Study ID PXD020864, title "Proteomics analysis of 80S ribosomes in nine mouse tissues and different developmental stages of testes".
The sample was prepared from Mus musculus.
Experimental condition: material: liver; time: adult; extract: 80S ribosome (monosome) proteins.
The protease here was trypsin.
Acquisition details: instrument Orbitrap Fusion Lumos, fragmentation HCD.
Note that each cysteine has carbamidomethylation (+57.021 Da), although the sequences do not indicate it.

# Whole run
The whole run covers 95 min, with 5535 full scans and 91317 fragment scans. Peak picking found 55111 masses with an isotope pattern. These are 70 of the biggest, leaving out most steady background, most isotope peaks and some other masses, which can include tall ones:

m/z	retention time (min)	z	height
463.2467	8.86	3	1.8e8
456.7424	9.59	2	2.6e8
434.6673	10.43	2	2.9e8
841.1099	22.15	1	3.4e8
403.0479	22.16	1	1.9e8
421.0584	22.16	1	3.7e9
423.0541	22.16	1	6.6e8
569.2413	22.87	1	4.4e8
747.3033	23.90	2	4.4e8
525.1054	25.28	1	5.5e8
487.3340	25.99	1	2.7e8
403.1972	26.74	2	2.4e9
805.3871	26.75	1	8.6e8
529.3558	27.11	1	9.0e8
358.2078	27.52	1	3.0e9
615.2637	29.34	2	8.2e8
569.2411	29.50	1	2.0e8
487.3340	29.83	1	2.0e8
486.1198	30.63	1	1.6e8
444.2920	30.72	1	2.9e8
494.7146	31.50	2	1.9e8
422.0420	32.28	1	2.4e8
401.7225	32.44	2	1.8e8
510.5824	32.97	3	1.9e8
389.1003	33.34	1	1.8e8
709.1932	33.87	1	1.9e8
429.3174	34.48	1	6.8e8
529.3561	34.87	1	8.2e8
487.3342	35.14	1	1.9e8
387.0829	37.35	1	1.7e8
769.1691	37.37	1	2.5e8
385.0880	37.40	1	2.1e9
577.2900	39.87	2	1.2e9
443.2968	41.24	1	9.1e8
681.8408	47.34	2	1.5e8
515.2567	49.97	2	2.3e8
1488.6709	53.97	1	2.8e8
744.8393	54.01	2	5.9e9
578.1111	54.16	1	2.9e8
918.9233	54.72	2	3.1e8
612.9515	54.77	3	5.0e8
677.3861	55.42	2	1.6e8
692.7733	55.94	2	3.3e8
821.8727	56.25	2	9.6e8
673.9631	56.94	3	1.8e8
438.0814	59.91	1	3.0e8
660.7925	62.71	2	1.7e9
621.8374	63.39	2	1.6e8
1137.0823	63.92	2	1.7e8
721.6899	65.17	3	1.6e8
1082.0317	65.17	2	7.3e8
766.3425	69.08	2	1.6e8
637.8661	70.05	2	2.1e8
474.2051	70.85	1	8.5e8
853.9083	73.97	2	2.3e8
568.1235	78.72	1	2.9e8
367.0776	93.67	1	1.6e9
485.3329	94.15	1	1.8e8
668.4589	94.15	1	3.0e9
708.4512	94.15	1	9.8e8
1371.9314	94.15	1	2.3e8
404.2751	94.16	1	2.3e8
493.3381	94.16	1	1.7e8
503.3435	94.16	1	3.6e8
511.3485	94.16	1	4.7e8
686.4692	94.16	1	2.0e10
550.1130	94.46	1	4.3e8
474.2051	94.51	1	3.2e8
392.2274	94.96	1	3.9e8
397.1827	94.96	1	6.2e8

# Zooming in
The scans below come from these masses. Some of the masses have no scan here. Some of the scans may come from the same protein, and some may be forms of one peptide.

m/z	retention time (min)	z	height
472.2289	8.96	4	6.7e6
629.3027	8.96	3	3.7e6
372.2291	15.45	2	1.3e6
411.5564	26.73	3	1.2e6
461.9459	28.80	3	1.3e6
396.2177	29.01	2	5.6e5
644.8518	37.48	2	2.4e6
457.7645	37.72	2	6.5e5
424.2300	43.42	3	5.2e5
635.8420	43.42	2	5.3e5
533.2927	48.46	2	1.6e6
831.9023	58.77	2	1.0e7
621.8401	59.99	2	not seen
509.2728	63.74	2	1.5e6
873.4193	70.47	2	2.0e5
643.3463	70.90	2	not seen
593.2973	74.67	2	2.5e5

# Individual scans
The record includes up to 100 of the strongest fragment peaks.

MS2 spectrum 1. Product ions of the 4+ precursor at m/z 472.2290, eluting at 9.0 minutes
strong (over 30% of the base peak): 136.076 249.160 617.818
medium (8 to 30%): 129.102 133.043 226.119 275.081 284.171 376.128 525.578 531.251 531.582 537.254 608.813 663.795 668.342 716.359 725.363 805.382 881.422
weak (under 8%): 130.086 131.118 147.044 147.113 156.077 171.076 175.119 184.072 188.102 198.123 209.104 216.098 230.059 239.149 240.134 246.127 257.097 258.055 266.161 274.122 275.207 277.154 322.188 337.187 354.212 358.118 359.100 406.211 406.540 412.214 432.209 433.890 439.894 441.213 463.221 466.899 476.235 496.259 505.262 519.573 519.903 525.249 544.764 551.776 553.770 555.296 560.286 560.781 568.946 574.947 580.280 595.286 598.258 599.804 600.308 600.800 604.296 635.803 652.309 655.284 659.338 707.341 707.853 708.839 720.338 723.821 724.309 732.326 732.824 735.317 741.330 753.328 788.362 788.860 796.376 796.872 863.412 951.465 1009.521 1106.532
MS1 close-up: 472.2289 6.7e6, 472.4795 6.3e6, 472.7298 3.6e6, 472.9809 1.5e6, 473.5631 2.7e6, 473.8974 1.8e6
Fragment annotation: 147.113 y1; 284.171 y2; 555.296 y4; 881.422 y7; 441.213 y7²⁺; 1009.521 y8; 505.262 y8²⁺; 617.818 y10²⁺; 412.214 y10³⁺; 668.342 y11²⁺; 725.363 y12²⁺; 805.382 y13²⁺; 537.254 y13³⁺; 574.947 y14³⁺; 277.154 b2; 551.776 b9²⁺; 129.102 y1-H2O; 130.086 y1-NH3; 266.161 y2-H2O; 652.309 y5-H2O; 863.412 y7-H2O; 432.209 y7-H2O²⁺; 496.259 y8-H2O²⁺; 560.286 y9-H2O²⁺; 560.781 y9-NH3²⁺; 608.813 y10-H2O²⁺; 659.338 y11-H2O²⁺; 716.359 y12-H2O²⁺; 796.376 y13-H2O²⁺; 796.872 y13-NH3²⁺; 249.160 a2; 188.102 int(NT-CO); 198.123 int(PQ-CO); 216.098 int(NT); 226.119 int(PQ); 246.127 int(LC-CO); 274.122 int(LC); 275.081 int(CN); 354.212 int(PQK); 358.118 int(CNT-H2O); 376.128 int(CNT); 598.258 int(PNDRD); 735.317 int(PNDRDH); 133.043 imm(C(cam)); 136.076 imm(Y)
Sequences that fit: {"YLCNTPQKPNDRDHK": 0.99}
Protein: Long-chain fatty acid transport protein 2 (Slc27a2, O35488)

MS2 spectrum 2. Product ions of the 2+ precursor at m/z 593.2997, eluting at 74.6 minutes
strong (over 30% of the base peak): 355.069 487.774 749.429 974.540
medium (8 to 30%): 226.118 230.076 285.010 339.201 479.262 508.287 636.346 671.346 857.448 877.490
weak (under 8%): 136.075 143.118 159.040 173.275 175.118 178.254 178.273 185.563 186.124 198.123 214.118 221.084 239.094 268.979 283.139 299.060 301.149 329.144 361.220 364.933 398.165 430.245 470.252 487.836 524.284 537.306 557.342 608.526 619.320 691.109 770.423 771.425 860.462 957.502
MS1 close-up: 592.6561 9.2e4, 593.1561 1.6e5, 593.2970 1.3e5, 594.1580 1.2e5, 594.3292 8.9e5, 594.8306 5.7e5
Fragment annotation: 175.118 y1; 361.220 y3; 524.284 y4; 671.346 y5; 770.423 y6; 857.448 y7; 159.040 b1; 230.076 b2; 329.144 b3; 470.252 y8-NH3²⁺; 398.165 b4-H2O; 301.149 a3; 136.075 imm(Y)
Sequences that fit: {"[+43.0058]-DAVSVFYVSR": 0.35}
Protein: Long-chain fatty acid transport protein 2 (Slc27a2, O35488), if the peptide is right

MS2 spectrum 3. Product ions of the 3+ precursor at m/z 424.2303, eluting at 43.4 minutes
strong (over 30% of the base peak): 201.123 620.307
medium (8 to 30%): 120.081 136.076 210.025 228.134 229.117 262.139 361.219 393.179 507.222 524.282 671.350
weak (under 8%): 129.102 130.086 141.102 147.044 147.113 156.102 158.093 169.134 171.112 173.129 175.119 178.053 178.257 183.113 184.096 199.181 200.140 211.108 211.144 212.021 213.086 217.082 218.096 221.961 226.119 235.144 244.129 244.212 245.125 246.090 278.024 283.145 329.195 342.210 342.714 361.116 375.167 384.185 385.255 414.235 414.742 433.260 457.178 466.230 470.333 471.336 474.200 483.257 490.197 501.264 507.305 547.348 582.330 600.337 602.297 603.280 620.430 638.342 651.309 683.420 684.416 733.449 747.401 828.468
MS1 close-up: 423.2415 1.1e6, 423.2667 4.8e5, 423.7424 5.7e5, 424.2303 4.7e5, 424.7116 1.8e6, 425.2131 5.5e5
Fragment annotation: 175.119 y1; 361.219 y3; 524.282 y4; 671.350 y5; 244.129 b2; 414.235 b4; 501.264 b5; 600.337 b6; 747.401 b7; 158.093 y1-NH3; 245.125 y2-NH3; 226.119 b2-H2O; 483.257 b5-H2O; 582.330 b6-H2O; 120.081 imm(F); 136.076 imm(Y)
Sequences that fit: {"KDAVSVFYVSR": 0.99}
Protein: Long-chain fatty acid transport protein 2 (Slc27a2, O35488)

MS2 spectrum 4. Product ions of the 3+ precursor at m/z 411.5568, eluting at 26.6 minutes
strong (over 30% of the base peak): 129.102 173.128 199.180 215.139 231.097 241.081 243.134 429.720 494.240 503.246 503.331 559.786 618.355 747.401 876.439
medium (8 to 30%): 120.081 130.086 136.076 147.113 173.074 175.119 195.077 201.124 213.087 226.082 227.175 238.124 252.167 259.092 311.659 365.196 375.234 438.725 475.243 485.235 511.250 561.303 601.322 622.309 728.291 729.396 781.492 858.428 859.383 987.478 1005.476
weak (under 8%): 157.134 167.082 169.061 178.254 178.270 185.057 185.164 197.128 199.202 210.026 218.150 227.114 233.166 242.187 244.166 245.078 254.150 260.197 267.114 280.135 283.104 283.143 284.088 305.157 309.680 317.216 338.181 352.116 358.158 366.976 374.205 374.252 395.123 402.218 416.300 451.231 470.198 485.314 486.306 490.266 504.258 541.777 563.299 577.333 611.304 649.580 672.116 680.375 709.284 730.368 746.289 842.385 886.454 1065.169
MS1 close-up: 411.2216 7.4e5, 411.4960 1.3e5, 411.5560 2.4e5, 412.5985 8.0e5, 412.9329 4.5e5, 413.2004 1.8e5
Fragment annotation: 147.113 y1; 260.197 y2; 416.300 y3; 503.331 y4; 252.167 y4²⁺; 618.355 y5; 309.680 y5²⁺; 747.401 y6; 374.205 y6²⁺; 876.439 y7; 438.725 y7²⁺; 1005.476 y8; 503.246 y8²⁺; 559.786 y9²⁺; 227.175 b2; 129.102 y1-H2O; 130.086 y1-NH3; 242.187 y2-H2O; 485.314 y4-H2O; 486.306 y4-NH3; 601.322 y5-NH3; 729.396 y6-H2O; 730.368 y6-NH3; 365.196 y6-H2O²⁺; 858.428 y7-H2O; 429.720 y7-H2O²⁺; 987.478 y8-H2O; 494.240 y8-H2O²⁺; 199.180 a2; 215.139 int(LE-CO); 231.097 int(EE-CO); 241.081 int(EE-H2O); 243.134 int(LE); 245.078 int(ED); 259.092 int(EE)
Sequences that fit: {"LLEEEDSRLK as its M+1 isotope": 0.90}
Protein: Coiled-coil domain-containing protein 124 (Ccdc124, Q9D8X2)

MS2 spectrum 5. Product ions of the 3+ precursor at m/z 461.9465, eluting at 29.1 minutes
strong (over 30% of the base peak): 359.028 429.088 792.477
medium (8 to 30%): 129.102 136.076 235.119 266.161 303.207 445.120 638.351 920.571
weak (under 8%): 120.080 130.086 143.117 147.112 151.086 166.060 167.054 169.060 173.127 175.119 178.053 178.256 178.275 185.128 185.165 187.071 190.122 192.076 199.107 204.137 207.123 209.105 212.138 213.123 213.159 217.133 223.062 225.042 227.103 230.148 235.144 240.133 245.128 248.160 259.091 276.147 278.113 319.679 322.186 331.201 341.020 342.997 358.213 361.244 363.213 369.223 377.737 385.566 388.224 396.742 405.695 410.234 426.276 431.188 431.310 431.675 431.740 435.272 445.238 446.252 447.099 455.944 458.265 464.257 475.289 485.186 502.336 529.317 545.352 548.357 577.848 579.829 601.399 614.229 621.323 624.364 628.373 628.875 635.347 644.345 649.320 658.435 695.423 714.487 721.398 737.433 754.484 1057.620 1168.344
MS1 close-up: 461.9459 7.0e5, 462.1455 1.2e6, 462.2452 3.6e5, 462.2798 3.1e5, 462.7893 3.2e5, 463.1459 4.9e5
Fragment annotation: 175.119 y1; 322.186 y2; 435.272 y3; 548.357 y4; 695.423 y5; 792.477 y6; 396.742 y6²⁺; 920.571 y7; 1057.620 y8; 529.317 y8²⁺; 577.848 y9²⁺; 385.566 y9³⁺; 628.373 y10²⁺; 230.148 b2; 464.257 b4; 475.289 b8²⁺; 388.224 y6-NH3²⁺; 212.138 b2-H2O; 213.123 b2-NH3; 446.252 b4-H2O; 410.234 b7-NH3²⁺; 455.944 p-H2O³⁺; 358.213 int(PFL); 363.213 int(PHK); 120.080 imm(F); 628.875 y10²⁺ isotope
Sequences that fit: {"KTPHKPFLLFR": 0.99}
Protein: Long-chain fatty acid transport protein 2 (Slc27a2, O35488)

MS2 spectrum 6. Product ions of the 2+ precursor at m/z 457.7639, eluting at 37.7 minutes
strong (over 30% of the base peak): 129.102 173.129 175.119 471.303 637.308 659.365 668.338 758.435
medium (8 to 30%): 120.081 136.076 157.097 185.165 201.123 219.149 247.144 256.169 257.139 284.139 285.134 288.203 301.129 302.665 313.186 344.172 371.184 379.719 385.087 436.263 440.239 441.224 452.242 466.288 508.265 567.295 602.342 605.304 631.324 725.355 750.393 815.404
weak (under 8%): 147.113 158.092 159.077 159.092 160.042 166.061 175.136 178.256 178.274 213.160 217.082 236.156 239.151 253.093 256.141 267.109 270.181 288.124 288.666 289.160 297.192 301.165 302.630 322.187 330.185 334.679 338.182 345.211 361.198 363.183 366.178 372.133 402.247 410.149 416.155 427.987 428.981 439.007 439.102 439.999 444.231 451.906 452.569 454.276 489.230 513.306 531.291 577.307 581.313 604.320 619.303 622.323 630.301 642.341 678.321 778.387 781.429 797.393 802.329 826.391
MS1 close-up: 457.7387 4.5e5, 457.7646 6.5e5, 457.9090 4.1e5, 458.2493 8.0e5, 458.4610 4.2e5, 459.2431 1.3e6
Fragment annotation: 175.119 y1; 471.303 y4; 236.156 y4²⁺; 602.342 y5; 659.365 y6; 330.185 y6²⁺; 758.435 y7; 379.719 y7²⁺; 157.097 b1; 256.169 b2; 313.186 b3; 444.231 b4; 158.092 y1-NH3; 454.276 y4-NH3; 642.341 y6-NH3; 129.102 a1; 297.192 int(PAK)
Sequences that fit: {"[+43.0058]-LVGMPAKR": 0.90}
Protein: Stress-70 protein, mitochondrial (Hspa9, P38647)

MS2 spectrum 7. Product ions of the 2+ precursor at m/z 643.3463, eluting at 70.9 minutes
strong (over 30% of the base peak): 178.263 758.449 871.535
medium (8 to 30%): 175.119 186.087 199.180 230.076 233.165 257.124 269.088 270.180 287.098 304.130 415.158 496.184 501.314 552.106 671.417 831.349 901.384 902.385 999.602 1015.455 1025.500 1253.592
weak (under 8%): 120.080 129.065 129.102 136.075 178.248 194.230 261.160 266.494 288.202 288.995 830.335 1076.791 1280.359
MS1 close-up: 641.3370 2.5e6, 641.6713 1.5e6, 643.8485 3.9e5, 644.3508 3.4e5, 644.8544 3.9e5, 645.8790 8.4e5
Fragment annotation: 175.119 y1; 288.202 y2; 501.314 y4; 671.417 y6; 758.449 y7; 871.535 y8; 999.602 y9; 230.076 b2; 287.098 b3; 415.158 b4; 269.088 b3-H2O; 129.065 int(AG); 186.087 int(GQ); 257.124 int(AGQ)
Sequences that fit: {"[+43.0058]-DAGQISGLNVLR": 0.85}
Protein: Stress-70 protein, mitochondrial (Hspa9, P38647)

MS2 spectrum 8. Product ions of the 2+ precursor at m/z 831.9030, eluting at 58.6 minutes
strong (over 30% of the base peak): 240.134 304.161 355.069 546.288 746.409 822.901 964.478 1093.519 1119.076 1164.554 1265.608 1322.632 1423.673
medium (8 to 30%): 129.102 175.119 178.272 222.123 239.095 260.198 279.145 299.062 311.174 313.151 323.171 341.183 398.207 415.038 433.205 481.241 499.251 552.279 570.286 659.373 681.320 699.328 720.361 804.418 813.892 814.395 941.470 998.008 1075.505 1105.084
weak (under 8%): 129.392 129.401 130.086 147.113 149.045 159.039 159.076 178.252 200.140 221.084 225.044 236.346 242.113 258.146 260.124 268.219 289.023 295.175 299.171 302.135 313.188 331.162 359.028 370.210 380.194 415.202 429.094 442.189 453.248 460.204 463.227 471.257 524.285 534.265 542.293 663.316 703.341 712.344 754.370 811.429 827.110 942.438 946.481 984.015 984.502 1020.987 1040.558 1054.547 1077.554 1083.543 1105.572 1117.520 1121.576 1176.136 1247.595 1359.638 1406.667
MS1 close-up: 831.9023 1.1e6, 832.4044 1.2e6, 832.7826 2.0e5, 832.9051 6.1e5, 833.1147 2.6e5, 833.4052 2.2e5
Fragment annotation: no assignments
Sequences that fit: not identified

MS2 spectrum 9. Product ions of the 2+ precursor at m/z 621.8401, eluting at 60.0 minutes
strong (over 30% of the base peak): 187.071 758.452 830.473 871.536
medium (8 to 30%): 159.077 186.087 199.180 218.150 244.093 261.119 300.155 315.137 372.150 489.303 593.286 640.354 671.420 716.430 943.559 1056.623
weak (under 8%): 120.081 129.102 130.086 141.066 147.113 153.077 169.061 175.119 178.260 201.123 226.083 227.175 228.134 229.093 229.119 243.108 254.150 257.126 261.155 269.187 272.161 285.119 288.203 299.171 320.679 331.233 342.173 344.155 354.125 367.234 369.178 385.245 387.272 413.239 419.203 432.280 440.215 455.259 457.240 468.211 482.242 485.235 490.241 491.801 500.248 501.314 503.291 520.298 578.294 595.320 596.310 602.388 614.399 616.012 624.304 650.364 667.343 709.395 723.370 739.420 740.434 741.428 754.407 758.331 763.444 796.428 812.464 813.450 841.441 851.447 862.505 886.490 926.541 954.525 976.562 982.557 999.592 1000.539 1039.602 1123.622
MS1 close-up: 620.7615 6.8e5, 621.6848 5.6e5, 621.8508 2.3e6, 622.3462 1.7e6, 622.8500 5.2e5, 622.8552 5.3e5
Compared with scan 7, this peptide measures about 43.01 Da lighter. Shared peaks include that scan's y1, y2, y4, y6, y7, y8 and y9. Shifted by that mass: that scan's b3 to 244.093, b4 to 372.150.
Fragment annotation: 175.119 y1; 288.203 y2; 387.272 y3; 501.314 y4; 614.399 y5; 671.420 y6; 758.452 y7; 871.536 y8; 999.592 y9; 1056.623 y10; 187.071 b2; 244.093 b3; 372.150 b4; 485.235 b5; 740.434 y7-H2O; 741.428 y7-NH3; 520.298 y10-NH3²⁺; 169.061 b2-H2O; 226.083 b3-H2O; 468.211 b5-NH3; 159.077 a2; 344.155 a4; 457.240 a5; 186.087 int(GQ); 201.123 int(IS); 228.134 int(LN); 257.126 int(AGQ); 299.171 int(GQI)
Sequences that fit: {"DAGQISGLNVLR": 0.99}
Protein: Stress-70 protein, mitochondrial (Hspa9, P38647)
Apparently also in the isolation window: ADLINNLGTIAK [z=2] - 147.113 y1; 218.150 y2; 300.155 b3; 331.233 y3; 413.239 b4; 432.280 y4; 489.303 y5; 602.388 y6; 716.430 y7; 754.407 b7; 830.473 y8; 943.559 y9

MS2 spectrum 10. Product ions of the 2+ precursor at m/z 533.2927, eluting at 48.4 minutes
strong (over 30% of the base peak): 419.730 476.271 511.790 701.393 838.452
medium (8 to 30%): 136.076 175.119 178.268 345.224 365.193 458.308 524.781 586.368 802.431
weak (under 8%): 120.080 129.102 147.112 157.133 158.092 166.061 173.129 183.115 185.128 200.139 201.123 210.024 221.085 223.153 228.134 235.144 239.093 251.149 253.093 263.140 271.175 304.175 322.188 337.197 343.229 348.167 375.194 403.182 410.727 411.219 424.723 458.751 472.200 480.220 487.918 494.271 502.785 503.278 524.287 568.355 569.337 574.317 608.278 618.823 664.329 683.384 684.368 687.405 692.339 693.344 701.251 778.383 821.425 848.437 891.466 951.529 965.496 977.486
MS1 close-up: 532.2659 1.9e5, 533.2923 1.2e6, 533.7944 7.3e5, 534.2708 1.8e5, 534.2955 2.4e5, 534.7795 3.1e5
Fragment annotation: 175.119 y1; 345.224 y3; 458.308 y4; 586.368 y5; 701.393 y6; 838.452 y7; 419.730 y7²⁺; 951.529 y8; 476.271 y8²⁺; 228.134 b2; 365.193 b3; 480.220 b4; 608.278 b5; 778.383 b7; 891.466 b8; 158.092 y1-NH3; 271.175 y2-NH3; 569.337 y5-NH3; 683.384 y6-H2O; 684.368 y6-NH3; 821.425 y7-NH3; 410.727 y7-H2O²⁺; 411.219 y7-NH3²⁺; 200.139 a2; 337.197 a3; 524.287 p-H2O²⁺; 524.781 p-NH3²⁺; 223.153 int(LH-CO); 251.149 int(LH); 253.093 int(HD)
Sequences that fit: {"[+43.0058]-ALHDQLGLR": 0.85}
Protein: Long-chain fatty acid transport protein 2 (Slc27a2, O35488)

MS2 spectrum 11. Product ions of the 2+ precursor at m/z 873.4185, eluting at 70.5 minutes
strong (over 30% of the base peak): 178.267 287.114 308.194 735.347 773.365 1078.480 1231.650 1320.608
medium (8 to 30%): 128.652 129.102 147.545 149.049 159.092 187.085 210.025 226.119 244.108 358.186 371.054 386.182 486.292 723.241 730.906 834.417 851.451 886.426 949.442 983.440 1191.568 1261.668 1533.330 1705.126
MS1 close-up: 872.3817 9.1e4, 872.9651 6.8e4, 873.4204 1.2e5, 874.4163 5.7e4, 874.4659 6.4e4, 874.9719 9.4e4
Fragment annotation: 735.347 y6; 834.417 y7; 949.442 y8; 1078.480 y9; 1191.568 y10; 1320.608 y11; 773.365 y13²⁺
Sequences that fit: {"LSPQELEDVGTELCR": 0.99}
Protein: 60 kDa lysophospholipase (Aspg, A0JNU3)

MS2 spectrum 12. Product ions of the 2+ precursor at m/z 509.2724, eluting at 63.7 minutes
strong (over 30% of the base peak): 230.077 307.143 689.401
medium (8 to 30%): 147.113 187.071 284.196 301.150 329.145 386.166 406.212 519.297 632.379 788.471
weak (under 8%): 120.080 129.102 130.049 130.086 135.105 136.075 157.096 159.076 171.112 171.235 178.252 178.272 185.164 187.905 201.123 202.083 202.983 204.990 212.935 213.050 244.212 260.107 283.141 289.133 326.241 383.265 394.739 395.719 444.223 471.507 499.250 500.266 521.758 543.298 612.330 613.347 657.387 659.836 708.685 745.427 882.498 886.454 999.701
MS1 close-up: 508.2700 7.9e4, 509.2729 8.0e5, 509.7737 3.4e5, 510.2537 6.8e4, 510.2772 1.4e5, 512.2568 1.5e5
Fragment annotation: 147.113 y1; 307.143 y2; 406.212 y3; 519.297 y4; 632.379 y5; 689.401 y6; 788.471 y7; 394.739 y7²⁺; 230.077 b2; 329.145 b3; 386.166 b4; 499.250 b5; 612.330 b6; 129.102 y1-H2O; 130.086 y1-NH3; 289.133 y2-H2O; 202.083 a2; 301.150 a3; 500.266 p-H2O²⁺; 157.096 int(VG); 171.112 int(GL); 260.107 int(VC); 284.196 int(GLL); 326.241 int(LLV); 383.265 int(VGLL)
Sequences that fit: {"[+43.0058]-GEVGLLVCK": 0.90}
Protein: Long-chain fatty acid transport protein 2 (Slc27a2, O35488)

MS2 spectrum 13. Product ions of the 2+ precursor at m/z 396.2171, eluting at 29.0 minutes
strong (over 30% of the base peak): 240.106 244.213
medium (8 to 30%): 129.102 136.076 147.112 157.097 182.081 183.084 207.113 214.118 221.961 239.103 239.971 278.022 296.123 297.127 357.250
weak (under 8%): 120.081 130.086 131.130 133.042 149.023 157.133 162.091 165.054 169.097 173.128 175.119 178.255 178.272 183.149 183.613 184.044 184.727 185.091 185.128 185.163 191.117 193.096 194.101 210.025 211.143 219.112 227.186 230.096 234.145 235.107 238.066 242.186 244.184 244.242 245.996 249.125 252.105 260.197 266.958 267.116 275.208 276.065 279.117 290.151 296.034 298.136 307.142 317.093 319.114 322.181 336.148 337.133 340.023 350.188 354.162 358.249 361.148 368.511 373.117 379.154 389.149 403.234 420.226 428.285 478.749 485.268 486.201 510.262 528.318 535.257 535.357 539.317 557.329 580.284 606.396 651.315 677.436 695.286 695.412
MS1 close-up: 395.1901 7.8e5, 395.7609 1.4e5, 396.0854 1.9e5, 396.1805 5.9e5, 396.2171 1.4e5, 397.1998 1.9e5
Fragment annotation: 147.112 y1; 260.197 y2; 357.250 y3; 428.285 y4; 557.329 y5; 235.107 b2; 129.102 y1-H2O; 130.086 y1-NH3; 242.186 y2-H2O; 539.317 y5-H2O; 207.113 a2; 120.081 imm(F)
Sequences that fit: {"SFEAPIK": 0.85}
Protein: Signal peptide peptidase (Hm13, Q9D8V0)

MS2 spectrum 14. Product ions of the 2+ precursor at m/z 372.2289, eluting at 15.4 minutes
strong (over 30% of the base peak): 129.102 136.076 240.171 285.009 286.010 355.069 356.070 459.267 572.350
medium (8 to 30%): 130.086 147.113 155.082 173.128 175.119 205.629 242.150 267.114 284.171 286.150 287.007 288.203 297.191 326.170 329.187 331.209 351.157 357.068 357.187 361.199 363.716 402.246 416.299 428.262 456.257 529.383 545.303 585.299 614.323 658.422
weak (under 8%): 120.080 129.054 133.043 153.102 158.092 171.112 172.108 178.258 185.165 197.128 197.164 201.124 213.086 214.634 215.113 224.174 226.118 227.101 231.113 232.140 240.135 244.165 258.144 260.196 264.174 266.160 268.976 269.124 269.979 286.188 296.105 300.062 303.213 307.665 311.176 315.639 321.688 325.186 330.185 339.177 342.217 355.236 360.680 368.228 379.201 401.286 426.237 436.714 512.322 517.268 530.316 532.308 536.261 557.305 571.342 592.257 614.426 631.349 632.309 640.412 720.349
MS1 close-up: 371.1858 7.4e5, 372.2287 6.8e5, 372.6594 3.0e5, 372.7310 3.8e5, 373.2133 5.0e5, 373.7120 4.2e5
Fragment annotation: 175.119 y1; 232.140 y2; 331.209 y3; 402.246 y4; 459.267 y5; 572.350 y6; 172.108 b1; 342.217 b3; 512.322 b5; 158.092 y1-NH3; 215.113 y2-NH3; 325.186 b3-NH3; 363.716 p-NH3²⁺; 242.150 int(IGA)
Sequences that fit: {"[+43.0058]-KIGAVGR": 0.80, "K[+43.0058]IGAVGR": 0.10}
Protein: Long-chain fatty acid transport protein 2 (Slc27a2, O35488)

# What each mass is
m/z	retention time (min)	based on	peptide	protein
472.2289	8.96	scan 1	YLCNTPQKPNDRDHK	Slc27a2
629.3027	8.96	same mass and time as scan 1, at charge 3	YLCNTPQKPNDRDHK	Slc27a2
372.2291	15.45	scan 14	[+43.0058]-KIGAVGR (site uncertain)	Slc27a2
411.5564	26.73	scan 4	LLEEEDSRLK as its M+1 isotope	Ccdc124
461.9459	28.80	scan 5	KTPHKPFLLFR	Slc27a2
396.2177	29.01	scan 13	SFEAPIK	Hm13
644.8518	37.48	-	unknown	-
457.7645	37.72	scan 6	[+43.0058]-LVGMPAKR	Hspa9
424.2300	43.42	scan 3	KDAVSVFYVSR	Slc27a2
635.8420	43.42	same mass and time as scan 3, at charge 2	KDAVSVFYVSR	Slc27a2
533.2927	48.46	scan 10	[+43.0058]-ALHDQLGLR	Slc27a2
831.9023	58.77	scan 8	unknown	-
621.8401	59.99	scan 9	DAGQISGLNVLR	Hspa9
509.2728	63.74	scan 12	[+43.0058]-GEVGLLVCK	Slc27a2
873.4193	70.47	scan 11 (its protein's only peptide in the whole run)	LSPQELEDVGTELCR	Aspg (rests on one peptide)
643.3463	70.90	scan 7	[+43.0058]-DAGQISGLNVLR	Hspa9
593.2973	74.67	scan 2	[+43.0058]-DAVSVFYVSR (only a guess)	Slc27a2, if the peptide is right

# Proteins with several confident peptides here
- Scans 1, 3, 5, 10, 12 and 14: 6 peptides of Long-chain fatty acid transport protein 2 (Slc27a2, O35488). These scans cover residues 65-75, 94-102, 174-184, 318-332, 377-383 and 420-428 of its 620 residues. Scan 2 may belong here too.
- Scans 6, 7 and 9: 2 peptides of Stress-70 protein, mitochondrial (Hspa9, P38647). These scans cover residues 100-107 and 207-218 of its 679 residues.